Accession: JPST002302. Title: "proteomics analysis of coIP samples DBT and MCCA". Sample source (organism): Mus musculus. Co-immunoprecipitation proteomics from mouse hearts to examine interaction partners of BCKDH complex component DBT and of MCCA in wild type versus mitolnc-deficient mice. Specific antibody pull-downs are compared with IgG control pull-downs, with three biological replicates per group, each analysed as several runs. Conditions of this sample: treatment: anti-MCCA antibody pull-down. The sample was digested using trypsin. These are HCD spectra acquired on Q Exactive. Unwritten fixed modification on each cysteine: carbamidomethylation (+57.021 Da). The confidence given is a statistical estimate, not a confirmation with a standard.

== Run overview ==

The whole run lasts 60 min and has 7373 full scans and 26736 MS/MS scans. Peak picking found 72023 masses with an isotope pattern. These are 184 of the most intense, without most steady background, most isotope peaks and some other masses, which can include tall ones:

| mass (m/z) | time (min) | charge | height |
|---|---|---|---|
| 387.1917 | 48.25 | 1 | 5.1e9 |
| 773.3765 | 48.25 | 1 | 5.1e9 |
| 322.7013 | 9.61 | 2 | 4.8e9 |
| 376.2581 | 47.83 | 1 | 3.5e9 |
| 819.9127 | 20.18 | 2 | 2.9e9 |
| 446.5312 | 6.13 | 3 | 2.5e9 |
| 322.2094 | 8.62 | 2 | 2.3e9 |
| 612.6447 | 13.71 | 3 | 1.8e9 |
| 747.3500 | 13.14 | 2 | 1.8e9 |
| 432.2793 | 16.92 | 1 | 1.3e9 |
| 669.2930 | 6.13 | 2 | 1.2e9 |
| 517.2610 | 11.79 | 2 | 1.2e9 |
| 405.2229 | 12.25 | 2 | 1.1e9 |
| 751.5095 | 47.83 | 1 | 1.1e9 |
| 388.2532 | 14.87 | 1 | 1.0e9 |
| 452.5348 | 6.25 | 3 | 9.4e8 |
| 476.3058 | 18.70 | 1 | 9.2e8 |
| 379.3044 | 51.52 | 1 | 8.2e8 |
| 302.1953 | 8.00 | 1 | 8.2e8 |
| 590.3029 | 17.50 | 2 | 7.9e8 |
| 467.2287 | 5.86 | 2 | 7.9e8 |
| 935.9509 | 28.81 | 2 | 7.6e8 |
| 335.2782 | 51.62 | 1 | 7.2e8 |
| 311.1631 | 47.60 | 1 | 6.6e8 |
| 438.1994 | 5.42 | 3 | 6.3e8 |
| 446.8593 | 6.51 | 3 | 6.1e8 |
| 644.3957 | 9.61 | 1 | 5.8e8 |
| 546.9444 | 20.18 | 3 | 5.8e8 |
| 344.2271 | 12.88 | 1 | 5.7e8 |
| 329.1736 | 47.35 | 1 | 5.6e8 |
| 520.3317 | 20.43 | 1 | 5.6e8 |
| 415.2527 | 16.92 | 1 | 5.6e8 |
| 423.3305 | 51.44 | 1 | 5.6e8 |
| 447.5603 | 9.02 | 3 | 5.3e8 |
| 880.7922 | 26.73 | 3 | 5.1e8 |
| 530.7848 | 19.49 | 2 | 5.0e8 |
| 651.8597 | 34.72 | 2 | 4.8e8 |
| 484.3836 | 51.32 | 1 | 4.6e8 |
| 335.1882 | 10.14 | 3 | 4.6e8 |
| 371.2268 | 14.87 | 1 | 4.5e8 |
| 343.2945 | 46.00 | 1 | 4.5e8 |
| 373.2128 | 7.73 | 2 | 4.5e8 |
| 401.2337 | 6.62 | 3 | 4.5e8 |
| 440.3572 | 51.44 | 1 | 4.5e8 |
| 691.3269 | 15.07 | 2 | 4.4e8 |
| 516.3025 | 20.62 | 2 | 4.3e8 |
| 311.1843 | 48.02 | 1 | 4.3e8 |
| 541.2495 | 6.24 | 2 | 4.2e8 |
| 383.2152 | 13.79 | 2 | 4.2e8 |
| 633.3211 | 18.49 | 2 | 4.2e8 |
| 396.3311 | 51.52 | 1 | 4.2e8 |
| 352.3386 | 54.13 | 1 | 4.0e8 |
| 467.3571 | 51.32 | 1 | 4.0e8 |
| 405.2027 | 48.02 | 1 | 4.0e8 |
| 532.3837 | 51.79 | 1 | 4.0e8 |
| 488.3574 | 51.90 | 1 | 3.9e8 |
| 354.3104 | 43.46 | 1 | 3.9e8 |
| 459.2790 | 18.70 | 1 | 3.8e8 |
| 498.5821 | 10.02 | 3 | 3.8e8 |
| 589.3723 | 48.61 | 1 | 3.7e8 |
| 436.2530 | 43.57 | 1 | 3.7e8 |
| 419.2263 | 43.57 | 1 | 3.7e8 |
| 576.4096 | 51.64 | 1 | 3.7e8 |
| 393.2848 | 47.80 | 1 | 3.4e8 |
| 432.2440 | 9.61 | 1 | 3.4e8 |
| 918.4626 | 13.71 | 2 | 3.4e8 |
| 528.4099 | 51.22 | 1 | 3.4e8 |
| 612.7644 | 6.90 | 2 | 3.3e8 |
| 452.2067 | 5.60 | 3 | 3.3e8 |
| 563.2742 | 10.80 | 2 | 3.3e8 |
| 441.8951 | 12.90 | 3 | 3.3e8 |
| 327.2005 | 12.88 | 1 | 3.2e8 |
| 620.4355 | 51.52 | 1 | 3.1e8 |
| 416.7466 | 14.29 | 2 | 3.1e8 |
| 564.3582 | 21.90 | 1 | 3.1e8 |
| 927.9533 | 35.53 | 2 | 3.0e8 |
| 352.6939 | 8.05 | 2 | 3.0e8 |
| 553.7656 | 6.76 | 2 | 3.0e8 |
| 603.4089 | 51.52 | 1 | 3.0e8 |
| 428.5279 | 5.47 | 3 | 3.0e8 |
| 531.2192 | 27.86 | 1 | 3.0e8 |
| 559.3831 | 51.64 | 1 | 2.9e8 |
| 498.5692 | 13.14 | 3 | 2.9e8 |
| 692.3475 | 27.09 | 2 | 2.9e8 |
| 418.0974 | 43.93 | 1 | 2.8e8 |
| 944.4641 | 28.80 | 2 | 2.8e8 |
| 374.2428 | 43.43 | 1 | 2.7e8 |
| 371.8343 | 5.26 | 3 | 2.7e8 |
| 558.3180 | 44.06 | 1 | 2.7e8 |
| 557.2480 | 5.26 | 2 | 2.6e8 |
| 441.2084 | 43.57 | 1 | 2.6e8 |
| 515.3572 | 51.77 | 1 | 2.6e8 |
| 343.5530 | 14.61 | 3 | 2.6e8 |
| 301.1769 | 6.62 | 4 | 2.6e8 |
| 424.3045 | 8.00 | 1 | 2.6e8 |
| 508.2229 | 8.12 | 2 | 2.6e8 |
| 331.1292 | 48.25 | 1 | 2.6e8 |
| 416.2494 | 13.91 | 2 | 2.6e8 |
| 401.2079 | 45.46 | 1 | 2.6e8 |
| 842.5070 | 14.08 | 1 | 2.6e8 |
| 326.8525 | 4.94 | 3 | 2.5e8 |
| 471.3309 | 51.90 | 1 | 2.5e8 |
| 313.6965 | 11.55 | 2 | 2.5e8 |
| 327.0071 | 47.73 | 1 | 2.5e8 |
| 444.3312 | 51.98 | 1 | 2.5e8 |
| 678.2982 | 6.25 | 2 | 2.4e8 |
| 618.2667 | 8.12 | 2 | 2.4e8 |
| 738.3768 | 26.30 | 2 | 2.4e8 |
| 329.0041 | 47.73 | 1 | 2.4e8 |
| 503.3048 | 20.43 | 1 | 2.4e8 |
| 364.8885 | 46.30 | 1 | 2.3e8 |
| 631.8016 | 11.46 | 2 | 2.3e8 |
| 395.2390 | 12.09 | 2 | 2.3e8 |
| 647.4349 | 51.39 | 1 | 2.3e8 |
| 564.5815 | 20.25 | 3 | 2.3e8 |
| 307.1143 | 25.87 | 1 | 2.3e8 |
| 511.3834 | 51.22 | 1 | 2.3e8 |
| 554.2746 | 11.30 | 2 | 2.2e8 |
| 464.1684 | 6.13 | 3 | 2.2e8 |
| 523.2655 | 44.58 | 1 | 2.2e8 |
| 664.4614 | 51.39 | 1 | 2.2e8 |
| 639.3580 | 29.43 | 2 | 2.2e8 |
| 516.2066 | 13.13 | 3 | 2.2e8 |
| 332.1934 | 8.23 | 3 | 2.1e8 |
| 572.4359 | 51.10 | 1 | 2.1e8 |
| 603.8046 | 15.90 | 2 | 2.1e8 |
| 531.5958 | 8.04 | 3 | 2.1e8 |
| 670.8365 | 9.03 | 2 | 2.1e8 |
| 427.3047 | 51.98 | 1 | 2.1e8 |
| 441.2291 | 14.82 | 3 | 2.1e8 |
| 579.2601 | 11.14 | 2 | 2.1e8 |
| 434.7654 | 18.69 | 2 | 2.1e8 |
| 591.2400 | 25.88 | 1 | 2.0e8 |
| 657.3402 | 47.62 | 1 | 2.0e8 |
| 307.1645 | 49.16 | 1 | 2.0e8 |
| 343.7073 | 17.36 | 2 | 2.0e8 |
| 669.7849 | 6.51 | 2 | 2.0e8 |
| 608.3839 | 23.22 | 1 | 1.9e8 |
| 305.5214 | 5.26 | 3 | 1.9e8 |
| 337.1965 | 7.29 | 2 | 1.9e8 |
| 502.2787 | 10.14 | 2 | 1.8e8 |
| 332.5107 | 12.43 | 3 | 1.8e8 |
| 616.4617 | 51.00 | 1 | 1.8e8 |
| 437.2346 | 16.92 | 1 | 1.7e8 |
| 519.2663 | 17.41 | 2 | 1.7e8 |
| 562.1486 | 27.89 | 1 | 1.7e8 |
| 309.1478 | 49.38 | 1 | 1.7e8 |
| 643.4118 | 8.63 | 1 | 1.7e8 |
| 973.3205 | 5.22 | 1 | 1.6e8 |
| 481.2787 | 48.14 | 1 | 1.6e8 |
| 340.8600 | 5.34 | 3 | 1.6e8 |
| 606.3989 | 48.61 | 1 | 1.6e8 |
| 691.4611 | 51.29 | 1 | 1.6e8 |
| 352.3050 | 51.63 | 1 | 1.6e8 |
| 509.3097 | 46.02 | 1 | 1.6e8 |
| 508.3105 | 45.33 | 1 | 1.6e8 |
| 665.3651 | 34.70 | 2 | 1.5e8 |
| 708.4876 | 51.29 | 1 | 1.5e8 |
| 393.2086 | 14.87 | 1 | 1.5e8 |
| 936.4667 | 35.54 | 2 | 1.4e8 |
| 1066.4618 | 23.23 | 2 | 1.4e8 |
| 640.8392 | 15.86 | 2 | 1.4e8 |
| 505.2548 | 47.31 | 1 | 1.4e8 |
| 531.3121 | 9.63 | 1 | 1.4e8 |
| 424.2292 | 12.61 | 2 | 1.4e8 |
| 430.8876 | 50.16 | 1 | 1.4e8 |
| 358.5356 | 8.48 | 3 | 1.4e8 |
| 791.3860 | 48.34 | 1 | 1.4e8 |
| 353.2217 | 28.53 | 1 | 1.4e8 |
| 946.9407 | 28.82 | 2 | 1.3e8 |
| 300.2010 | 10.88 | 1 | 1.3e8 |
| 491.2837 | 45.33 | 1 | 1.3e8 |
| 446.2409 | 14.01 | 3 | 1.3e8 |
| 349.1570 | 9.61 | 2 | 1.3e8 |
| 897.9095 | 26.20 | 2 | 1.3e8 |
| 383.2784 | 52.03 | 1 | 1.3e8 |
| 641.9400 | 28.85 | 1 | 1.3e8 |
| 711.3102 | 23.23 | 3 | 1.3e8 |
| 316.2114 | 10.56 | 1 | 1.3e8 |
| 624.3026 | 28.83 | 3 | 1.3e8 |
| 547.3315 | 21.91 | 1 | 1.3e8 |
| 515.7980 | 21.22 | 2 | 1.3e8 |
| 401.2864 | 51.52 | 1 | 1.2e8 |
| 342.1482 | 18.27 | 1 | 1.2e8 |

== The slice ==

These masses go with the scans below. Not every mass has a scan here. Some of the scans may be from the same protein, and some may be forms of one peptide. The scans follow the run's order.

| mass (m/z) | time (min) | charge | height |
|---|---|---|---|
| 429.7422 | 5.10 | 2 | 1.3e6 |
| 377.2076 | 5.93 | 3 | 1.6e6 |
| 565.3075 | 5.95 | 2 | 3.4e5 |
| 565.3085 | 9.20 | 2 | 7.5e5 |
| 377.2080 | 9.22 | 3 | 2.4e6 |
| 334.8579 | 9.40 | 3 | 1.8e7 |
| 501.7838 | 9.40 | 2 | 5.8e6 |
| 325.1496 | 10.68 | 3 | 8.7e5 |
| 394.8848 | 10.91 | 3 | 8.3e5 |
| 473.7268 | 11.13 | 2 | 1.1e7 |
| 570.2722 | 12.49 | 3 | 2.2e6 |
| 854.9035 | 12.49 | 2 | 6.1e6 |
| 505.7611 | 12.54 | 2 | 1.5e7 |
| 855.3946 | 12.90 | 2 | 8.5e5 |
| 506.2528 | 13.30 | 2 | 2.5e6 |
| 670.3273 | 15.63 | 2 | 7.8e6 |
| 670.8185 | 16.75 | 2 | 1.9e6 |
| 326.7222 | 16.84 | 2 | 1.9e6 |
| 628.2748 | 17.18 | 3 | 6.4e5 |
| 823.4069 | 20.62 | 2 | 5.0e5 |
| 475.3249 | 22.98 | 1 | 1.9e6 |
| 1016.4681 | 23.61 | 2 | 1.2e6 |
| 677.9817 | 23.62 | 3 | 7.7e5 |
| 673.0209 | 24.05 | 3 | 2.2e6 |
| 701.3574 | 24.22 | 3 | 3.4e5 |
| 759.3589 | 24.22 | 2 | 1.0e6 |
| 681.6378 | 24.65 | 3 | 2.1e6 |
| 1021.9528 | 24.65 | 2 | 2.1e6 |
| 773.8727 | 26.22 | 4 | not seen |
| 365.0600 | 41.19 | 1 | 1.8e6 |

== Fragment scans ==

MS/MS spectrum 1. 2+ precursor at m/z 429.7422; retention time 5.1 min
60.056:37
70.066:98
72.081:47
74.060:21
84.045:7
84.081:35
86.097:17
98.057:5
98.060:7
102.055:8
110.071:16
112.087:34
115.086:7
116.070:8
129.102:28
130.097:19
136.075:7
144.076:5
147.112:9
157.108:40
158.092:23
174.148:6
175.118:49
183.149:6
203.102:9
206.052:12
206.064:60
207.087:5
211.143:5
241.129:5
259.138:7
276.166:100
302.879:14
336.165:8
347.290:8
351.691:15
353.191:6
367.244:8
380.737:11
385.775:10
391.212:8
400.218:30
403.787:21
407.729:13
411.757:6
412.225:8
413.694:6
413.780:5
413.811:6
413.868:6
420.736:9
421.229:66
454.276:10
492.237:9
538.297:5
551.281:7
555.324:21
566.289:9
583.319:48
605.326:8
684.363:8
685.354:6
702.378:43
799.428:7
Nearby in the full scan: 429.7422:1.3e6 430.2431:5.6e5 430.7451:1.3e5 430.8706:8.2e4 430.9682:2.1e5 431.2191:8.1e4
Candidates:
#1 RPISETR (confidence 0.99)
Protein: Titin (Ttn, A2ASS6) (or a close relative)
Peak labels: {"175.118": "y1", "276.166": "y2", "492.237": "y4", "605.326": "y5", "702.378": "y6", "351.691": "y6(2+)", "367.244": "b3", "454.276": "b4", "583.319": "b5", "684.363": "b6", "157.108": "y1-H2O", "158.092": "y1-NH3", "259.138": "y2-NH3", "685.354": "y6-NH3", "566.289": "b5-NH3", "555.324": "a5", "420.736": "precursor-H2O(2+)", "421.229": "precursor-NH3(2+)", "183.149": "PI-CO internal", "211.143": "PI internal", "70.066": "immonium P", "74.060": "immonium T", "84.045": "immonium E-H2O", "86.097": "immonium L/I", "102.055": "immonium E", "112.087": "immonium R-NH3"}

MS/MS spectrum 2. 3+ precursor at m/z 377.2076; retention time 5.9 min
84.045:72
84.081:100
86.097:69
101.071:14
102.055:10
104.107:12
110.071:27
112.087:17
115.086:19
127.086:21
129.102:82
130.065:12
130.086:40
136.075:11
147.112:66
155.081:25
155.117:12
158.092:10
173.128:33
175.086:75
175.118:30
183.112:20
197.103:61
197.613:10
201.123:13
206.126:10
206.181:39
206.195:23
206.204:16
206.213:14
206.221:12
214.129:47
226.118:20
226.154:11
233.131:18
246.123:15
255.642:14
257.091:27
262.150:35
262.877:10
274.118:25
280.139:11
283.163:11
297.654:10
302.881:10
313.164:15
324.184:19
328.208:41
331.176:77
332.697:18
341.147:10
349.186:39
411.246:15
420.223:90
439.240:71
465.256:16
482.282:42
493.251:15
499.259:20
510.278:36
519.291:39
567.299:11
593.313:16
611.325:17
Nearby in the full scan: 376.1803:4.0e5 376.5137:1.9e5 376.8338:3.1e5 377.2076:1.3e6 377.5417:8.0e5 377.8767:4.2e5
Candidates:
#1 GRPQATVAW(+15.99)K (confidence 0.90)
Protein: Titin (Ttn, A2ASS6)
Peak labels: {"147.112": "y1", "349.186": "y2", "420.223": "y3", "519.291": "y4", "214.129": "b2", "439.240": "b4", "510.278": "b5", "255.642": "b5(2+)", "611.325": "b6", "129.102": "y1-H2O", "130.086": "y1-NH3", "331.176": "y2-H2O", "197.103": "b2-NH3", "493.251": "b5-NH3", "593.313": "b6-H2O", "297.654": "b6-NH3(2+)", "411.246": "a4", "482.282": "a5", "84.045": "immonium Q-NH3", "84.081": "immonium K-NH3", "101.071": "immonium Q", "112.087": "immonium R-NH3"}

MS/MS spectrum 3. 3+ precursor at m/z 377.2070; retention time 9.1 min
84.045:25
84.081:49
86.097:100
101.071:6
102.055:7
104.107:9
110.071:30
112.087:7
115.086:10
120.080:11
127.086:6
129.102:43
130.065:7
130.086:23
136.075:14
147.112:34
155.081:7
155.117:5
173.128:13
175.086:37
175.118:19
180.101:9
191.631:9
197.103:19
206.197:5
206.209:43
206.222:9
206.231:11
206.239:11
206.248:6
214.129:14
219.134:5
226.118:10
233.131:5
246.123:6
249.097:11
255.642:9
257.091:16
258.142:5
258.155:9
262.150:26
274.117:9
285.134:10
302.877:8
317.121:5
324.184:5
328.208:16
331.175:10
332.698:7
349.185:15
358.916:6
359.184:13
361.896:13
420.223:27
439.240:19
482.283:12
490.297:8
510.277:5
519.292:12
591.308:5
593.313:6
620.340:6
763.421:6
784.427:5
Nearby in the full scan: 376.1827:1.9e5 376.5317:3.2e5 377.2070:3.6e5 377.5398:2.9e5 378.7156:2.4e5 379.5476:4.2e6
Same precursor as scan 2, but 3 min later. Recurring here: scan 2's b2, b4, b5, b5(2+), y1, y2, y3 and y4.
Candidates:
#1 GRPQATVAW(+15.99)K (confidence 0.90)
Protein: Titin (Ttn, A2ASS6)
Peak labels: {"147.112": "y1", "349.185": "y2", "420.223": "y3", "519.292": "y4", "620.340": "y5", "214.129": "b2", "439.240": "b4", "510.277": "b5", "255.642": "b5(2+)", "129.102": "y1-H2O", "130.086": "y1-NH3", "331.175": "y2-H2O", "197.103": "b2-NH3", "593.313": "b6-H2O", "763.421": "b8-H2O", "482.283": "a5", "84.045": "immonium Q-NH3", "84.081": "immonium K-NH3", "101.071": "immonium Q", "112.087": "immonium R-NH3"}

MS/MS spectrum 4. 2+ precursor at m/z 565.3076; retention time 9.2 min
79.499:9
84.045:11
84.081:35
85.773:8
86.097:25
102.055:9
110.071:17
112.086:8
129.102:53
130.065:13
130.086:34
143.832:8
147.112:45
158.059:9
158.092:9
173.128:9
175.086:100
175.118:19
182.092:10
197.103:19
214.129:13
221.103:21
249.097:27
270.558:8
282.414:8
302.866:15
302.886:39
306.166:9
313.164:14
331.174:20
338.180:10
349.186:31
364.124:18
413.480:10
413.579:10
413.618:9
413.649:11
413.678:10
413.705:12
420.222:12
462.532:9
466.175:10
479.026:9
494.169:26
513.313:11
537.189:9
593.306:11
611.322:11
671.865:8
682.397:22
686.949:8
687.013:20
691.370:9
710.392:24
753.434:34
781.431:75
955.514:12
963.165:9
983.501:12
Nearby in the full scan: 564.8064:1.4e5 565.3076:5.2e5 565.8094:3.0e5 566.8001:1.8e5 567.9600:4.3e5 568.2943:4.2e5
Same neutral mass as scan 2, in a different charge state, but 3 min later. Shared peaks include that scan's b2, b6, y1, y2 and y3.
Candidates:
#1 GRPQATVAW(+15.99)K (confidence 0.90)
Protein: Titin (Ttn, A2ASS6)
Peak labels: {"147.112": "y1", "349.186": "y2", "420.222": "y3", "691.370": "y6", "214.129": "b2", "611.322": "b6", "306.166": "b6(2+)", "710.392": "b7", "781.431": "b8", "983.501": "b9", "129.102": "y1-H2O", "130.086": "y1-NH3", "331.174": "y2-H2O", "197.103": "b2-NH3", "682.397": "a7", "753.434": "a8", "84.045": "immonium Q-NH3", "84.081": "immonium K-NH3", "112.086": "immonium R-NH3"}

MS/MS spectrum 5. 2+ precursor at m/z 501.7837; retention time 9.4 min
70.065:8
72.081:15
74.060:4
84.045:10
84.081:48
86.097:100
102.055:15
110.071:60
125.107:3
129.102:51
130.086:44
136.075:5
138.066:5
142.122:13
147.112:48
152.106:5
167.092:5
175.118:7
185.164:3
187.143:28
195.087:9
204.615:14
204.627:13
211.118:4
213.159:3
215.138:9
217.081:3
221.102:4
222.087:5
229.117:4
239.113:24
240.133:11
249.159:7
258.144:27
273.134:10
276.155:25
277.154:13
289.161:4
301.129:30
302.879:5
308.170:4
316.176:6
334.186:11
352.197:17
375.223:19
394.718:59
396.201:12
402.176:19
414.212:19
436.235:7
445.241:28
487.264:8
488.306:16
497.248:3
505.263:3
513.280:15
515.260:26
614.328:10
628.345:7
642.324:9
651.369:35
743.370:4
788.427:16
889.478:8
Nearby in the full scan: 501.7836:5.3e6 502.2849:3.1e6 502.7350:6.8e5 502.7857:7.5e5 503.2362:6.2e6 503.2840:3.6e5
Candidates:
#1 ITHYIVEK (confidence 0.99)
Protein: Titin (Ttn, A2ASS6)
Peak labels: {"147.112": "y1", "276.155": "y2", "375.223": "y3", "488.306": "y4", "651.369": "y5", "788.427": "y6", "394.718": "y6(2+)", "889.478": "y7", "445.241": "y7(2+)", "215.138": "b2", "352.197": "b3", "515.260": "b4", "628.345": "b5", "129.102": "y1-H2O", "130.086": "y1-NH3", "258.144": "y2-H2O", "436.235": "y7-H2O(2+)", "334.186": "b3-H2O", "497.248": "b4-H2O", "187.143": "a2", "487.264": "a4", "185.164": "IV-CO internal", "211.118": "TH-CO internal", "213.159": "IV internal", "221.102": "TH-H2O internal", "229.117": "VE internal", "239.113": "TH internal", "249.159": "YI-CO internal", "273.134": "HY-CO internal", "277.154": "YI internal", "301.129": "HY internal", "402.176": "THY internal", "414.212": "HYI internal", "505.263": "YIVE internal", "513.280": "HYIV internal", "72.081": "immonium V", "74.060": "immonium T", "84.045": "immonium E-H2O", "84.081": "immonium K-NH3", "86.097": "immonium L/I", "102.055": "immonium E", "110.071": "immonium H", "136.075": "immonium Y"}

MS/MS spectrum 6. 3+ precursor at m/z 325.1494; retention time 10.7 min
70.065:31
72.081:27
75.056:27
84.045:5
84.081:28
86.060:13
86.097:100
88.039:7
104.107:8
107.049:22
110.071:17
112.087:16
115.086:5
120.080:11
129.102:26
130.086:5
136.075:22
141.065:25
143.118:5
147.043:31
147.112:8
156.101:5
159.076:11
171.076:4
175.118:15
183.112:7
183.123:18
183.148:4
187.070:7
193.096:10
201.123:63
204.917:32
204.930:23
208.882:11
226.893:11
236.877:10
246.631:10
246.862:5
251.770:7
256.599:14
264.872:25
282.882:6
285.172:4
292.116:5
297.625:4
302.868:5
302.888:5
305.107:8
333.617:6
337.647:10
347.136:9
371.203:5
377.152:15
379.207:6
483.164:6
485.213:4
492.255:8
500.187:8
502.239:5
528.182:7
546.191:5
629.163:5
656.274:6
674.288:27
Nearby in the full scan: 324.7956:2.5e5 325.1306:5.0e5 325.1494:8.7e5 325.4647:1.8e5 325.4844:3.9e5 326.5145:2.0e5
Candidates:
#1 ADLGDW(+31.99)HK (confidence 0.50)
#2 something unlisted (confidence 0.50)
Protein: Titin (Ttn, A2ASS6), if the peptide is right
Peak labels: {"147.112": "y1", "502.239": "y3", "674.288": "y5", "337.647": "y5(2+)", "187.070": "b2", "129.102": "y1-H2O", "130.086": "y1-NH3", "485.213": "y3-NH3", "656.274": "y5-H2O", "159.076": "a2", "528.182": "GDW(+31.99)H internal", "84.081": "immonium K-NH3", "86.097": "immonium L/I", "88.039": "immonium D", "110.071": "immonium H"}

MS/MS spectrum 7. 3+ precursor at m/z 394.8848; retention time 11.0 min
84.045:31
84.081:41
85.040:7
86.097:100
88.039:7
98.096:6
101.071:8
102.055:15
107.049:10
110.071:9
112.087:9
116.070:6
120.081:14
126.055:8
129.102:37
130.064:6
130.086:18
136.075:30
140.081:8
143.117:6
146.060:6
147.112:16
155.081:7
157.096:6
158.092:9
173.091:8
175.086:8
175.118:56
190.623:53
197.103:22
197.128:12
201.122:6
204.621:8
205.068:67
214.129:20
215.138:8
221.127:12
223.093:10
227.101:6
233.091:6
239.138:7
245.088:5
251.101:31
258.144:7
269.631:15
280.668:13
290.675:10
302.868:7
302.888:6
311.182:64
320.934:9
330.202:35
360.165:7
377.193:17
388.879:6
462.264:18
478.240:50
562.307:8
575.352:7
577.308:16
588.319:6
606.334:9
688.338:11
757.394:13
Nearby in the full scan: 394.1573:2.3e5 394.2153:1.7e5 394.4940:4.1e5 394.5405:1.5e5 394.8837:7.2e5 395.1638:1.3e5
Candidates:
#1 GRPPPTVTW(+15.99)R (confidence 0.90)
Protein: Titin (Ttn, A2ASS6)
Peak labels: {"175.118": "y1", "377.193": "y2", "478.240": "y3", "577.308": "y4", "214.129": "b2", "311.182": "b3", "204.621": "b4(2+)", "606.334": "b6", "158.092": "y1-NH3", "360.165": "y2-NH3", "757.394": "y6-H2O", "197.103": "b2-NH3", "588.319": "b6-H2O", "388.879": "precursor-H2O(3+)", "112.087": "immonium R-NH3"}

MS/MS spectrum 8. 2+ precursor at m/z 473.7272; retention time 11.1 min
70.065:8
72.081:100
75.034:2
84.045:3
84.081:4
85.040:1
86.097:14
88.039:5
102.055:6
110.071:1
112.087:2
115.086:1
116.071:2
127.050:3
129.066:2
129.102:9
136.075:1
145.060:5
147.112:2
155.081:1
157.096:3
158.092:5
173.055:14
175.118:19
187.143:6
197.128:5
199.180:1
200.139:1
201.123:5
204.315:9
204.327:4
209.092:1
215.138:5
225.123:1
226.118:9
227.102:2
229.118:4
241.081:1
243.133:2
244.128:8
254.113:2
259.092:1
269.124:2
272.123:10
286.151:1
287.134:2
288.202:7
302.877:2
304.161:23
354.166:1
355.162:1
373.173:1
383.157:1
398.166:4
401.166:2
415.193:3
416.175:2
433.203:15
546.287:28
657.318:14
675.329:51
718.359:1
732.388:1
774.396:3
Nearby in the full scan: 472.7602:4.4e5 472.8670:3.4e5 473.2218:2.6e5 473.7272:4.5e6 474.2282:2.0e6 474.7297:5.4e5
Candidates:
#1 DGVEIEER (confidence 0.99)
Protein: Titin (Ttn, A2ASS6)
Peak labels: {"175.118": "y1", "304.161": "y2", "433.203": "y3", "546.287": "y4", "675.329": "y5", "774.396": "y6", "173.055": "b2", "272.123": "b3", "401.166": "b4", "158.092": "y1-NH3", "286.151": "y2-H2O", "287.134": "y2-NH3", "415.193": "y3-H2O", "416.175": "y3-NH3", "657.318": "y5-H2O", "254.113": "b3-H2O", "383.157": "b4-H2O", "88.039": "a1", "145.060": "a2", "244.128": "a3", "373.173": "a4", "129.102": "GV-CO internal", "157.096": "GV internal", "201.123": "VE-CO internal", "215.138": "EI-CO internal", "225.123": "EI-H2O internal", "229.118": "VE internal", "241.081": "EE-H2O internal", "243.133": "EI internal", "259.092": "EE internal", "72.081": "immonium V", "84.045": "immonium E-H2O", "86.097": "immonium L/I", "102.055": "immonium E", "112.087": "immonium R-NH3"}

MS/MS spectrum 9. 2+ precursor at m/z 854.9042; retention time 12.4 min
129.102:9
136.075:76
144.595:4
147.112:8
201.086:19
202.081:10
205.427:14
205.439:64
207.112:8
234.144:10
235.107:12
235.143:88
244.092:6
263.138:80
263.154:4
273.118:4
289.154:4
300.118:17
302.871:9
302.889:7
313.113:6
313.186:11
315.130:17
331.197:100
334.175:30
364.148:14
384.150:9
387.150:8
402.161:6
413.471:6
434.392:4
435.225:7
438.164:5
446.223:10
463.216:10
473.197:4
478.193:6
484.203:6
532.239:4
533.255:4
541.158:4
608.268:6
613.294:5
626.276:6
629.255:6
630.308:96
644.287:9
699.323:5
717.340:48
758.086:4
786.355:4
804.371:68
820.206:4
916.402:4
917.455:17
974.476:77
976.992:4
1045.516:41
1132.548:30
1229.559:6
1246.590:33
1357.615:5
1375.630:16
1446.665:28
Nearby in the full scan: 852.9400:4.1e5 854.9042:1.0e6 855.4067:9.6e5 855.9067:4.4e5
Candidates:
#1 VYAENSAGLSSPSDPSK (confidence 0.99)
Protein: Titin (Ttn, A2ASS6)
Peak labels: {"147.112": "y1", "234.144": "y2", "331.197": "y3", "446.223": "y4", "533.255": "y5", "630.308": "y6", "717.340": "y7", "804.371": "y8", "917.455": "y9", "974.476": "y10", "1045.516": "y11", "1132.548": "y12", "1246.590": "y13", "1375.630": "y14", "1446.665": "y15", "263.138": "b2", "334.175": "b3", "463.216": "b4", "129.102": "y1-H2O", "313.186": "y3-H2O", "699.323": "y7-H2O", "786.355": "y8-H2O", "1229.559": "y13-NH3", "1357.615": "y14-H2O", "235.143": "a2", "435.225": "a4", "201.086": "AE internal", "202.081": "NS internal", "207.112": "YA-CO internal", "235.107": "YA internal", "244.092": "EN internal", "273.118": "NSA internal", "300.118": "PSD internal", "315.130": "AEN internal", "364.148": "YAE internal", "387.150": "SPSD internal", "402.161": "AENS internal", "478.193": "YAEN internal", "484.203": "PSDPS internal", "136.075": "immonium Y"}

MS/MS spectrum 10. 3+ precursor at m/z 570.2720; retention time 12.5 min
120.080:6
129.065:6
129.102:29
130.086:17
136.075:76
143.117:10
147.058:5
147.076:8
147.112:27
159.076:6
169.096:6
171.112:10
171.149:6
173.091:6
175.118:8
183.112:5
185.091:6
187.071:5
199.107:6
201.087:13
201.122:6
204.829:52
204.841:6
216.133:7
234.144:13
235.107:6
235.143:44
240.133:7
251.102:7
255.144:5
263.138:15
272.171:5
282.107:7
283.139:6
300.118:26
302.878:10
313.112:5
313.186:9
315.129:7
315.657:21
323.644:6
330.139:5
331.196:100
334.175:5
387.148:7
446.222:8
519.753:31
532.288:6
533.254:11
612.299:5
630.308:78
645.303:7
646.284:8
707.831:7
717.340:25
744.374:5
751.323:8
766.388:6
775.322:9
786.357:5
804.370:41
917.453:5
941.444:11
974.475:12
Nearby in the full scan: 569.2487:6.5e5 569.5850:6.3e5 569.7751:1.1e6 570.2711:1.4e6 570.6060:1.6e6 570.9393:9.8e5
Same neutral mass as scan 9, in a different charge state and at about the same time. Shared peaks include that scan's y3, y4, y5, y6, y7, y8, y9 and y10.
Candidates:
#1 VYAENSAGLSSPSDPSK (confidence 0.99)
Protein: Titin (Ttn, A2ASS6)
Peak labels: {"147.112": "y1", "234.144": "y2", "331.196": "y3", "446.222": "y4", "533.254": "y5", "630.308": "y6", "315.657": "y6(2+)", "717.340": "y7", "804.370": "y8", "917.453": "y9", "974.475": "y10", "263.138": "b2", "334.175": "b3", "129.102": "y1-H2O", "130.086": "y1-NH3", "216.133": "y2-H2O", "313.186": "y3-H2O", "612.299": "y6-H2O", "786.357": "y8-H2O", "646.284": "b6-H2O", "775.322": "b8-NH3", "235.143": "a2", "129.065": "AG internal", "143.117": "GL-CO internal", "159.076": "SA internal", "171.112": "GL internal", "173.091": "AE-CO internal", "183.112": "LS-H2O internal", "185.091": "SP internal", "201.087": "AE internal", "201.122": "LS internal", "235.107": "YA internal", "282.107": "PSD-H2O internal", "300.118": "PSD internal", "315.129": "AEN internal", "330.139": "NSAG internal", "387.148": "SPSD internal", "136.075": "immonium Y"}

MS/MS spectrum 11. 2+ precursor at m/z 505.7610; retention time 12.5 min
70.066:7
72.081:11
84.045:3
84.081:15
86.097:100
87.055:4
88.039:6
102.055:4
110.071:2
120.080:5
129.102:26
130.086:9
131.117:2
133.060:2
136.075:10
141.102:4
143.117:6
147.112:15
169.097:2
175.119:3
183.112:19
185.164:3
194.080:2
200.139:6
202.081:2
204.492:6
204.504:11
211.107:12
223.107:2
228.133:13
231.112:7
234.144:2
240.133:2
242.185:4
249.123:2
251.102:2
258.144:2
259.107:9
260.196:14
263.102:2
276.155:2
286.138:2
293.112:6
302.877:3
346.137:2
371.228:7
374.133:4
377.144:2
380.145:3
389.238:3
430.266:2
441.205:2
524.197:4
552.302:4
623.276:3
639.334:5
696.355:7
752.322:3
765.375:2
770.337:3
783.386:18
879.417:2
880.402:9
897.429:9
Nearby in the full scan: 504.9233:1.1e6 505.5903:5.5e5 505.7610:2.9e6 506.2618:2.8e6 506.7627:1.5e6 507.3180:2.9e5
Candidates:
#1 LNSGSYELK (confidence 0.99)
Protein: Titin (Ttn, A2ASS6)
Peak labels: {"147.112": "y1", "260.196": "y2", "389.238": "y3", "552.302": "y4", "639.334": "y5", "696.355": "y6", "783.386": "y7", "897.429": "y8", "228.133": "b2", "129.102": "y1-H2O", "130.086": "y1-NH3", "242.185": "y2-H2O", "371.228": "y3-H2O", "765.375": "y7-H2O", "879.417": "y8-H2O", "880.402": "y8-NH3", "211.107": "b2-NH3", "441.205": "b5-H2O", "200.139": "a2", "202.081": "NS internal", "223.107": "SY-CO internal", "251.102": "SY internal", "293.112": "YE internal", "346.137": "NSGS internal", "380.145": "SYE internal", "84.045": "immonium E-H2O", "84.081": "immonium K-NH3", "86.097": "immonium L/I", "87.055": "immonium N", "102.055": "immonium E", "136.075": "immonium Y"}

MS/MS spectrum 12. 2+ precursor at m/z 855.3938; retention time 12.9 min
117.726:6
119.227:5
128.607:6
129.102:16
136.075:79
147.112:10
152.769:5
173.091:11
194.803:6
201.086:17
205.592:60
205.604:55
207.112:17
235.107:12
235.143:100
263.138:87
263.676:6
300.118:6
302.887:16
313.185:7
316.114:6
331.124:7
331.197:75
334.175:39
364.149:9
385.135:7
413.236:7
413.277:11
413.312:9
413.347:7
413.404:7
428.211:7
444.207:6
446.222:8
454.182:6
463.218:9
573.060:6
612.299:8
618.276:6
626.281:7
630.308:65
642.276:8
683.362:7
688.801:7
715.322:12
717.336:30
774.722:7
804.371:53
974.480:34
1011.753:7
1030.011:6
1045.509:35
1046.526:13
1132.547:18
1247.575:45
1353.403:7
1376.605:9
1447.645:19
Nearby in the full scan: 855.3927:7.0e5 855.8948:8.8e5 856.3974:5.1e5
Relative to scan 10, this peptide measures about 0.98 Da heavier. Shared peaks include scan 10's b3, y1, y3, y4, y6, y7, y8 and y10.
Candidates:
#1 VYAEN(+0.98)SAGLSSPSDPSK (confidence 0.99)
Protein: Titin (Ttn, A2ASS6)
Peak labels: {"147.112": "y1", "331.197": "y3", "446.222": "y4", "630.308": "y6", "717.336": "y7", "804.371": "y8", "974.480": "y10", "1045.509": "y11", "1132.547": "y12", "1247.575": "y13", "1376.605": "y14", "688.801": "y14(2+)", "1447.645": "y15", "263.138": "b2", "334.175": "b3", "463.218": "b4", "129.102": "y1-H2O", "313.185": "y3-H2O", "428.211": "y4-H2O", "612.299": "y6-H2O", "715.322": "y15-H2O(2+)", "235.143": "a2", "173.091": "AE-CO internal", "201.086": "AE internal", "207.112": "YA-CO internal", "235.107": "YA internal", "300.118": "PSD internal", "316.114": "AEN(+0.98) internal", "331.124": "N(+0.98)SAG internal", "364.149": "YAE internal", "136.075": "immonium Y"}

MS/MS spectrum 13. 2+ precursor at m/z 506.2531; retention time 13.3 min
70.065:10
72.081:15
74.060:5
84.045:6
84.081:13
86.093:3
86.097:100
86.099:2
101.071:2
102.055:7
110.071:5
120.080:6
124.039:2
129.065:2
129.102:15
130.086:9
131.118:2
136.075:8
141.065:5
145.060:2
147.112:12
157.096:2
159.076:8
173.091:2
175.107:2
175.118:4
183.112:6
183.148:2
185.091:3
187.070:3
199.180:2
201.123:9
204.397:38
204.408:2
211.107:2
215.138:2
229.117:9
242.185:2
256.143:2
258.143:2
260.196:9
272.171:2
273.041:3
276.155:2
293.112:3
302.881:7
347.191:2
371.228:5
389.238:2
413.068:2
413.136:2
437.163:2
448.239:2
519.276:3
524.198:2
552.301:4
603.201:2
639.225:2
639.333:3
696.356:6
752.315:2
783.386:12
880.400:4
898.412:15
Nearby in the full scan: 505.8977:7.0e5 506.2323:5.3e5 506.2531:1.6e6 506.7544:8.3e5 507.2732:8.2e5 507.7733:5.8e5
Relative to scan 11, the neutral mass is about 0.98 Da heavier. Recurring here: scan 11's y1, y2, y3, y4, y5, y6 and y7. Moved by the same mass: scan 11's b2 to 229.117, y8 to 898.412.
Candidates:
#1 LN(+0.98)SGSYELK (confidence 0.99)
Protein: Titin (Ttn, A2ASS6)
Peak labels: {"147.112": "y1", "260.196": "y2", "389.238": "y3", "552.301": "y4", "639.333": "y5", "696.356": "y6", "783.386": "y7", "898.412": "y8", "229.117": "b2", "129.102": "y1-H2O", "130.086": "y1-NH3", "242.185": "y2-H2O", "371.228": "y3-H2O", "880.400": "y8-H2O", "211.107": "b2-H2O", "201.123": "a2", "145.060": "SG internal", "293.112": "YE internal", "437.163": "GSYE internal", "84.045": "immonium E-H2O", "84.081": "immonium K-NH3", "86.097": "immonium L/I", "102.055": "immonium E", "136.075": "immonium Y"}

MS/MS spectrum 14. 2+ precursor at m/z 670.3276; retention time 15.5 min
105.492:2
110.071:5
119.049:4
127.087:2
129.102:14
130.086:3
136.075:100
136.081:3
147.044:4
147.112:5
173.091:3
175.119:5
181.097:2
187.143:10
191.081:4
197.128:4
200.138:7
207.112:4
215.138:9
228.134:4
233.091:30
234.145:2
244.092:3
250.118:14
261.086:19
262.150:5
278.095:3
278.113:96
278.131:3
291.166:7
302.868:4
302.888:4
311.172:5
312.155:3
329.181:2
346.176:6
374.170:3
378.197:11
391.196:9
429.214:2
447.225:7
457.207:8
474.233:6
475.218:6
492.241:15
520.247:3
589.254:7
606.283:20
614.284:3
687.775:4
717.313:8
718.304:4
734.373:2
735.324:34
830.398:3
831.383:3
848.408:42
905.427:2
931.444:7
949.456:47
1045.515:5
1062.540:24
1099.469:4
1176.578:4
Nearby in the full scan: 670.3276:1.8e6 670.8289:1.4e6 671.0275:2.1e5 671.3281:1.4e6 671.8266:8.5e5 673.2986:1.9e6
Candidates:
#1 YNLTLENNSGSK (confidence 0.99)
Protein: Titin (Ttn, A2ASS6)
Peak labels: {"147.112": "y1", "234.145": "y2", "291.166": "y3", "378.197": "y4", "606.283": "y6", "735.324": "y7", "949.456": "y9", "1062.540": "y10", "1176.578": "y11", "278.113": "b2", "391.196": "b3", "492.241": "b4", "734.373": "b6", "848.408": "b7", "129.102": "y1-H2O", "130.086": "y1-NH3", "589.254": "y6-NH3", "717.313": "y7-H2O", "718.304": "y7-NH3", "931.444": "y9-H2O", "1045.515": "y10-NH3", "261.086": "b2-NH3", "374.170": "b3-NH3", "474.233": "b4-H2O", "475.218": "b4-NH3", "830.398": "b7-H2O", "831.383": "b7-NH3", "250.118": "a2", "187.143": "LT-CO internal", "197.128": "LT-H2O internal", "200.138": "NL-CO internal", "215.138": "LT internal", "228.134": "NL internal", "244.092": "EN internal", "311.172": "NLT-H2O internal", "329.181": "NLT internal", "136.075": "immonium Y"}

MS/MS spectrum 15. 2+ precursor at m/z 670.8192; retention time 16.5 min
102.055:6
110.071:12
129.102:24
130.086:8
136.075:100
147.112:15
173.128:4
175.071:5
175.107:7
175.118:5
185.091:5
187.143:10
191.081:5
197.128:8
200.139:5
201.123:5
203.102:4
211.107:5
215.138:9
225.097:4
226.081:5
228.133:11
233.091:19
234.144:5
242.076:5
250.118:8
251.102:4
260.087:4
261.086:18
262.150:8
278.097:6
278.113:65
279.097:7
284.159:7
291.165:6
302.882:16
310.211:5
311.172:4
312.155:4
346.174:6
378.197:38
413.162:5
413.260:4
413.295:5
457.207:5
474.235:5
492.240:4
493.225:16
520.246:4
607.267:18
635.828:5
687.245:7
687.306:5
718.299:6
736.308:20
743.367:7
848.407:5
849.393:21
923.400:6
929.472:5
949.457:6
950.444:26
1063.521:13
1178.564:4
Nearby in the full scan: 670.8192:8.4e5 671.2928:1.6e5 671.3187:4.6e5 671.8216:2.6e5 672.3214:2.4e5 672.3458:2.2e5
Against scan 14, this peptide measures about 0.98 Da heavier. The peaks in common include that scan's b2, b4, b7, y1, y2, y3 and y4. Shifted by that mass: scan 14's y6 to 607.267, y7 to 736.308, y9 to 950.444, y10 to 1063.521.
Candidates:
#1 YNLTLENN(+0.98)SGSK (confidence 0.99)
Protein: Titin (Ttn, A2ASS6)
Peak labels: {"147.112": "y1", "234.144": "y2", "291.165": "y3", "378.197": "y4", "493.225": "y5", "607.267": "y6", "736.308": "y7", "849.393": "y8", "950.444": "y9", "1063.521": "y10", "278.113": "b2", "492.240": "b4", "848.407": "b7", "129.102": "y1-H2O", "130.086": "y1-NH3", "718.299": "y7-H2O", "261.086": "b2-NH3", "474.235": "b4-H2O", "250.118": "a2", "187.143": "LT-CO internal", "197.128": "LT-H2O internal", "200.139": "NL-CO internal", "215.138": "LT internal", "228.133": "NL internal", "242.076": "N(+0.98)SG-H2O internal", "260.087": "N(+0.98)SG internal", "102.055": "immonium E", "136.075": "immonium Y"}

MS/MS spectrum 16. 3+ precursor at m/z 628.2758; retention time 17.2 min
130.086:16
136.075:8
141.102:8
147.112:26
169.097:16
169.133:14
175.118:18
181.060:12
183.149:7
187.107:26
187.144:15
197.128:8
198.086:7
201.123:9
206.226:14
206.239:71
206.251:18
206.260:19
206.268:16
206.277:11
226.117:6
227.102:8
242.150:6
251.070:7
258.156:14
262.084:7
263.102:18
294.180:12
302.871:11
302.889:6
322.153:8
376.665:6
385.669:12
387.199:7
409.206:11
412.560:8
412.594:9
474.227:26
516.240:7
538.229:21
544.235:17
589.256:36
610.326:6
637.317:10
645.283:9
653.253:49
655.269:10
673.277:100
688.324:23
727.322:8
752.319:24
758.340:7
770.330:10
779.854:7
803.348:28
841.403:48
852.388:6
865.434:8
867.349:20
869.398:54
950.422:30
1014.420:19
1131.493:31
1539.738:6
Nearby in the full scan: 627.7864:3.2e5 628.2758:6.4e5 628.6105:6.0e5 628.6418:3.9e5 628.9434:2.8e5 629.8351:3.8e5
Candidates:
#1 EREEEPVFDVDSEM(+15.99)R (confidence 0.99)
Protein: Titin (Ttn, A2ASS6)
Peak labels: {"175.118": "y1", "322.153": "y2", "538.229": "y4", "653.253": "y5", "752.319": "y6", "376.665": "y6(2+)", "867.349": "y7", "1014.420": "y8", "544.235": "b4", "673.277": "b5", "770.330": "b6", "385.669": "b6(2+)", "869.398": "b7", "1131.493": "b9", "474.227": "y4-CH4SO", "589.256": "y5-CH4SO", "688.324": "y6-CH4SO", "803.348": "y7-CH4SO", "950.422": "y8-CH4SO", "655.269": "b5-H2O", "258.156": "a2", "387.199": "a3", "516.240": "a4", "645.283": "a5", "841.403": "a7"}

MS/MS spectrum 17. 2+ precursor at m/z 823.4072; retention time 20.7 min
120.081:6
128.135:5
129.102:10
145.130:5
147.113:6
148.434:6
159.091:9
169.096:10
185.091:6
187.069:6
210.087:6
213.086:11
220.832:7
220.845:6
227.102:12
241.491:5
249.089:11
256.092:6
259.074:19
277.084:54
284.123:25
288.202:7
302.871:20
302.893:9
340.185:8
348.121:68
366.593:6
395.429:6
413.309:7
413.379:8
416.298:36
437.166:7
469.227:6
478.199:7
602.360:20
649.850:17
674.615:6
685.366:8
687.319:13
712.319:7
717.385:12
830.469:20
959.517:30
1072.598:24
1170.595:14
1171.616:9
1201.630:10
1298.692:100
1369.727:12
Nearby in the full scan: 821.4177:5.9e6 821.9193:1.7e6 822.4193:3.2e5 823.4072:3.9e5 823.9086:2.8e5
Candidates:
#1 M(+15.99)EAPEIELDADLRK (confidence 0.99)
Protein: Titin (Ttn, A2ASS6)
Peak labels: {"147.113": "y1", "416.298": "y3", "602.360": "y5", "717.385": "y6", "830.469": "y7", "959.517": "y8", "1072.598": "y9", "1201.630": "y10", "1298.692": "y11", "649.850": "y11(2+)", "1369.727": "y12", "685.366": "y12(2+)", "277.084": "b2", "348.121": "b3", "129.102": "y1-H2O", "213.086": "b2-CH4SO", "259.074": "b2-H2O", "284.123": "b3-CH4SO", "249.089": "a2", "169.096": "AP internal", "187.069": "DA internal", "227.102": "PE internal", "340.185": "PEI internal", "469.227": "PEIE internal"}

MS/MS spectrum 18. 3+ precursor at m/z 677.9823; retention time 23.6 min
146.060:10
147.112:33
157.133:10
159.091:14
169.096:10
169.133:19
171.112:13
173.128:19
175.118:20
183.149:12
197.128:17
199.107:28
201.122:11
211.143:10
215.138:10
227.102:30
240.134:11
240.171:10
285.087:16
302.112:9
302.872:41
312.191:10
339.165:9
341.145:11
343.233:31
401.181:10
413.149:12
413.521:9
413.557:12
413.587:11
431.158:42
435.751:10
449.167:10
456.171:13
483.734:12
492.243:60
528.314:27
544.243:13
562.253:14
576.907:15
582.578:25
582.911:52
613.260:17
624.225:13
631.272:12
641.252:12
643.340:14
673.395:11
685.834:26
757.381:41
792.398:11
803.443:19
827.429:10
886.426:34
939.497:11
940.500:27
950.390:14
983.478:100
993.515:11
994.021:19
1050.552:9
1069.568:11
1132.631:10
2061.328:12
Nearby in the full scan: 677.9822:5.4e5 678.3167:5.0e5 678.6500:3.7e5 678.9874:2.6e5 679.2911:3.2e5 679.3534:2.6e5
Candidates:
#1 ETAM(+15.99)LSWDVPENDGGAPVK (confidence 0.99)
Protein: Titin (Ttn, A2ASS6)
Peak labels: {"147.112": "y1", "343.233": "y3", "528.314": "y6", "643.340": "y7", "757.381": "y8", "886.426": "y9", "983.478": "y10", "492.243": "y10(2+)", "449.167": "b4", "562.253": "b5", "950.390": "b8", "483.734": "y10-NH3(2+)", "431.158": "b4-H2O", "544.243": "b5-H2O", "631.272": "b6-H2O", "341.145": "PEN internal", "401.181": "WDV internal", "456.171": "PEND internal", "159.091": "immonium W"}

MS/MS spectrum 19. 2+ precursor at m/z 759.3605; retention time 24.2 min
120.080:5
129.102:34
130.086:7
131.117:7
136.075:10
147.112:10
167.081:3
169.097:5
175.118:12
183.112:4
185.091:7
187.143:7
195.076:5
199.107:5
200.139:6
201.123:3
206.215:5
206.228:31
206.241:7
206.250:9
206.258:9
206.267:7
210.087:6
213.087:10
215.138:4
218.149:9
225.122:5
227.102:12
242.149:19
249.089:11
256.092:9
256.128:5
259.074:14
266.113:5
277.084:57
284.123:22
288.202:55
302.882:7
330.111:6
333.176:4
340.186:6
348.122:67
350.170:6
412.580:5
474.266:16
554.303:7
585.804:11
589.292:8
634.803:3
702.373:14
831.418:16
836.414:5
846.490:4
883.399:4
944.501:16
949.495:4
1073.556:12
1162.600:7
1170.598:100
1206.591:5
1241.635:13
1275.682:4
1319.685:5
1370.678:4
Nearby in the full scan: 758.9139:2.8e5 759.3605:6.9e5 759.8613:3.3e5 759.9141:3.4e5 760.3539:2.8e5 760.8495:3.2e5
Compared with scan 17, this peptide measures about 128.09 Da lighter. Recurring here: that scan's b2 and b3. Moved by the same mass: that scan's y3 to 288.202 (y2 here), y5 to 474.266 (y4 here), y6 to 589.292 (y5 here), y7 to 702.373 (y6 here), y8 to 831.418 (y7 here).
Candidates:
#1 M(+15.99)EAPEIELDADLR (confidence 0.99)
Protein: Titin (Ttn, A2ASS6)
Peak labels: {"175.118": "y1", "288.202": "y2", "474.266": "y4", "589.292": "y5", "702.373": "y6", "831.418": "y7", "944.501": "y8", "1170.598": "y10", "585.804": "y10(2+)", "1241.635": "y11", "1370.678": "y12", "277.084": "b2", "348.122": "b3", "213.087": "b2-CH4SO", "259.074": "b2-H2O", "284.123": "b3-CH4SO", "330.111": "b3-H2O", "249.089": "a2", "169.097": "AP internal", "199.107": "PE-CO internal", "227.102": "PE internal", "340.186": "PEI internal"}

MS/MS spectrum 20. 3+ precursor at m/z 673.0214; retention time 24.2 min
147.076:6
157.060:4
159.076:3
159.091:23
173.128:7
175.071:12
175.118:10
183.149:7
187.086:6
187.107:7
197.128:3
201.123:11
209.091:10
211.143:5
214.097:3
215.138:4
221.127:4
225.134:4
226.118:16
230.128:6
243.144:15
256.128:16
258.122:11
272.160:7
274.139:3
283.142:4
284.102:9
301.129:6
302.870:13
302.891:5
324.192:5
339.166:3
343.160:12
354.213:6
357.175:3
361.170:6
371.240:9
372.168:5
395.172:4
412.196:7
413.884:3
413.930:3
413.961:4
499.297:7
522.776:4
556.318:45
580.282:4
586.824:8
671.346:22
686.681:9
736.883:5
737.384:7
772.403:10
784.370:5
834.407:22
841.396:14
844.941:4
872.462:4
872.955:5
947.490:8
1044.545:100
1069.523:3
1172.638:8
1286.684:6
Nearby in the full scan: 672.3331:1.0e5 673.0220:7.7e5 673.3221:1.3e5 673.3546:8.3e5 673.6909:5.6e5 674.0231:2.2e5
Candidates:
#1 SSVSLAWNKPIYDGGAPVR (confidence 0.99)
Protein: Titin (Ttn, A2ASS6)
Peak labels: {"175.118": "y1", "371.240": "y3", "499.297": "y5", "556.318": "y6", "671.346": "y7", "834.407": "y8", "947.490": "y9", "1044.545": "y10", "522.776": "y10(2+)", "1172.638": "y11", "586.824": "y11(2+)", "1286.684": "y12", "736.883": "y13(2+)", "772.403": "y14(2+)", "872.462": "y16(2+)", "175.071": "b2", "274.139": "b3", "361.170": "b4", "354.213": "y3-NH3", "157.060": "b2-H2O", "256.128": "b3-H2O", "343.160": "b4-H2O", "147.076": "a2", "173.128": "SL-CO internal", "183.149": "PI-CO internal", "187.107": "SV internal", "197.128": "PV internal", "201.123": "SL internal", "211.143": "PI internal", "226.118": "GAP internal", "230.128": "AW-CO internal", "243.144": "NK internal", "258.122": "AW internal", "272.160": "SLA internal", "301.129": "WN internal", "372.168": "AWN internal", "159.091": "immonium W", "737.384": "y13(2+) M+1"}

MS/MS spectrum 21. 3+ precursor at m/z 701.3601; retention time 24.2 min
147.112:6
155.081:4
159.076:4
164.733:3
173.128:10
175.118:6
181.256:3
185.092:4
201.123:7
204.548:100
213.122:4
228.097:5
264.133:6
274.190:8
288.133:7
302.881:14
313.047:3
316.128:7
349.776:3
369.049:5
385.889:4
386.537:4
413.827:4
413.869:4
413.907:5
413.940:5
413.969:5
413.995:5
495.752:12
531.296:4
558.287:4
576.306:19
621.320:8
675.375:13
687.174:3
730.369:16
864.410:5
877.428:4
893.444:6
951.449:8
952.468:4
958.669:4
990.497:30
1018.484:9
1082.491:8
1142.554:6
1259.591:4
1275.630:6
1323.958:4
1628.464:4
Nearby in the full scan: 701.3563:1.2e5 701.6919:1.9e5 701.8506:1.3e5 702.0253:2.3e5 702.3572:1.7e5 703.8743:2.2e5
Candidates:
#1 LPYTTPGPPSTPW(+31.99)VSNVTR (confidence 0.40)
#2 something unlisted (confidence 0.60)
Protein: Titin (Ttn, A2ASS6), if the peptide is right
Peak labels: {"175.118": "y1", "675.375": "y6", "893.444": "y7", "990.497": "y8", "495.752": "y8(2+)", "1275.630": "y11", "576.306": "b5", "730.369": "b7", "558.287": "b5-H2O"}

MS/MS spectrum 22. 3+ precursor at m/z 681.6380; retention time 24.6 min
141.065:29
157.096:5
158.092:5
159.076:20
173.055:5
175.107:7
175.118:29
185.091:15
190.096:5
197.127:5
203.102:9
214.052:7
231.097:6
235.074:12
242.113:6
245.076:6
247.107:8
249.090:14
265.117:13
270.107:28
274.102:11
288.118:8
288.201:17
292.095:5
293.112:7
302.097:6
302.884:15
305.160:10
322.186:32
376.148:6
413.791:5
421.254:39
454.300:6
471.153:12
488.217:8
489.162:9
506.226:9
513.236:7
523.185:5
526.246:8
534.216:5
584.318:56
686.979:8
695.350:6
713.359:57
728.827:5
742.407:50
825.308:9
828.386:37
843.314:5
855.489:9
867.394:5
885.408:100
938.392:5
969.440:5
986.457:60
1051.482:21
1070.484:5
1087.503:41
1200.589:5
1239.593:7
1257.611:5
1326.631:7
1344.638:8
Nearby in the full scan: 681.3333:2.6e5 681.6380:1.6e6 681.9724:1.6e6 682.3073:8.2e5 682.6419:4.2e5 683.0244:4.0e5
Candidates:
#1 GTEYTM(+15.99)SGLTTGDEYVFR (confidence 0.99)
Protein: Titin (Ttn, A2ASS6)
Peak labels: {"175.118": "y1", "322.186": "y2", "421.254": "y3", "584.318": "y4", "713.359": "y5", "828.386": "y6", "885.408": "y7", "986.457": "y8", "1087.503": "y9", "1200.589": "y10", "1257.611": "y11", "1344.638": "y12", "159.076": "b2", "288.118": "b3", "843.314": "b8", "158.092": "y1-NH3", "305.160": "y2-NH3", "695.350": "y5-H2O", "867.394": "y7-H2O", "1070.484": "y9-NH3", "1239.593": "y11-H2O", "1326.631": "y12-H2O", "141.065": "b2-H2O", "270.107": "b3-H2O", "534.216": "b5-H2O", "825.308": "b8-H2O", "938.392": "b9-H2O", "173.055": "GD internal", "175.107": "TT-CO internal", "185.091": "TT-H2O internal", "203.102": "TT internal", "231.097": "TE internal", "235.074": "M(+15.99)S internal", "245.076": "DE internal", "247.107": "YT-H2O internal", "249.090": "TM(+15.99) internal", "265.117": "YT internal", "274.102": "TGD internal", "292.095": "M(+15.99)SG internal", "293.112": "EY internal", "302.097": "GDE internal"}

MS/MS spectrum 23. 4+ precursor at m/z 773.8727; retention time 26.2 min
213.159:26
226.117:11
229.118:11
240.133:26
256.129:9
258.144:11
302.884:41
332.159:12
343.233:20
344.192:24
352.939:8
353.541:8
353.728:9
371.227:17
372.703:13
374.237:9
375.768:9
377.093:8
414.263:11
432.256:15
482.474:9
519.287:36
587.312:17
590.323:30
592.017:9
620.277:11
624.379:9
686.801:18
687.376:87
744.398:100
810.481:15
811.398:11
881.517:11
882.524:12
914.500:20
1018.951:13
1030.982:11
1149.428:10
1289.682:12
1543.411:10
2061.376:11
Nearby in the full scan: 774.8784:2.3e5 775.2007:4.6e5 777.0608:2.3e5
Candidates:
#1 VTGLVEGNEYEFHVM(+15.99)AEN(+0.98)AAGIGPASGISR (confidence 0.30)
#2 VTGLVEGN(+0.98)EYEFHVM(+15.99)AENAAGIGPASGISR (confidence 0.30)
#3 VTGLVEGNEYEFHVM(+15.99)AENAAGIGPASGISR selected as M+1 (confidence 0.25)
Protein: Titin (Ttn, A2ASS6)
Peak labels (best match): {"432.256": "y4", "519.287": "y5", "590.323": "y6", "687.376": "y7", "344.192": "y7(2+)", "744.398": "y8", "372.703": "y8(2+)", "914.500": "y10", "258.144": "b3", "371.227": "b4", "1018.951": "b18(2+)", "240.133": "b3-H2O", "343.233": "a4", "213.159": "LV internal", "226.117": "GPA internal", "229.118": "VE internal", "256.129": "PAS internal"}

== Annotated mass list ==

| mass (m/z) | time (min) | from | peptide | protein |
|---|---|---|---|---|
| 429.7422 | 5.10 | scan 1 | RPISETR | Ttn (or a close relative) |
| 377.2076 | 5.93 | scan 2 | GRPQATVAW(+15.99)K | Ttn |
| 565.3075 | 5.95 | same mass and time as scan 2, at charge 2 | GRPQATVAW(+15.99)K | Ttn |
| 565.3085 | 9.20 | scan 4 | GRPQATVAW(+15.99)K | Ttn |
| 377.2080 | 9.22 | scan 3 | GRPQATVAW(+15.99)K | Ttn |
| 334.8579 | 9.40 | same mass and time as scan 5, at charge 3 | ITHYIVEK | Ttn |
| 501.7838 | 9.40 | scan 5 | ITHYIVEK | Ttn |
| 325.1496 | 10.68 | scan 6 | ADLGDW(+31.99)HK (only a guess) | Ttn, if the peptide is right |
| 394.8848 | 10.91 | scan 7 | GRPPPTVTW(+15.99)R | Ttn |
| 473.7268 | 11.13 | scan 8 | DGVEIEER | Ttn |
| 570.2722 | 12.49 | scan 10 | VYAENSAGLSSPSDPSK | Ttn |
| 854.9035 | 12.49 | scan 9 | VYAENSAGLSSPSDPSK | Ttn |
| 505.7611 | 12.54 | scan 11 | LNSGSYELK | Ttn |
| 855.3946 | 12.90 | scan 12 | VYAEN(+0.98)SAGLSSPSDPSK | Ttn |
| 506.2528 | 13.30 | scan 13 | LN(+0.98)SGSYELK | Ttn |
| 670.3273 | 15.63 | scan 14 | YNLTLENNSGSK | Ttn |
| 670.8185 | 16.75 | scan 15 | YNLTLENN(+0.98)SGSK | Ttn |
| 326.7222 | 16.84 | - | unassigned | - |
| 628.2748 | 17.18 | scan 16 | EREEEPVFDVDSEM(+15.99)R | Ttn |
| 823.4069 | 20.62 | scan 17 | M(+15.99)EAPEIELDADLRK | Ttn |
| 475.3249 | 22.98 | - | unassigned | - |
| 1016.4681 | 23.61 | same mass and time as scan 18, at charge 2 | ETAM(+15.99)LSWDVPENDGGAPVK | Ttn |
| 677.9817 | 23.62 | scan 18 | ETAM(+15.99)LSWDVPENDGGAPVK | Ttn |
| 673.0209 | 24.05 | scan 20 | SSVSLAWNKPIYDGGAPVR | Ttn |
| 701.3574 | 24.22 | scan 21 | LPYTTPGPPSTPW(+31.99)VSNVTR (only a guess) | Ttn, if the peptide is right |
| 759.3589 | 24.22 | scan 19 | M(+15.99)EAPEIELDADLR | Ttn |
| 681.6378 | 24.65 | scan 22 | GTEYTM(+15.99)SGLTTGDEYVFR | Ttn |
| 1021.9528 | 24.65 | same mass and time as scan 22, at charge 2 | GTEYTM(+15.99)SGLTTGDEYVFR | Ttn |
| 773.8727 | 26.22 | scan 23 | VTGLVEGNEYEFHVM(+15.99)AEN(+0.98)AAGIGPASGISR (uncertain) | Ttn |
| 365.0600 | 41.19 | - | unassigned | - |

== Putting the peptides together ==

- Scans 1, 2, 3, 4, 5, 7, 8, 9, 10, 11, 12, 13, 14, 15, 16, 17, 18, 19, 20, 22 and 23: 15 peptides of Titin (Ttn, A2ASS6). These scans cover residues 26806-26824, 26891-26904, 26965-26976, 27209-27218, 27615-27622, 27928-27945, 27968-27982, 28081-28099, 28727-28735, 28787-28794, 29086-29095, 29620-29636, 29994-30000 and 30003-30032 of its 35213 residues. 1 of the peptides could also come from a close relative. Scans 6 and 21 may belong here too.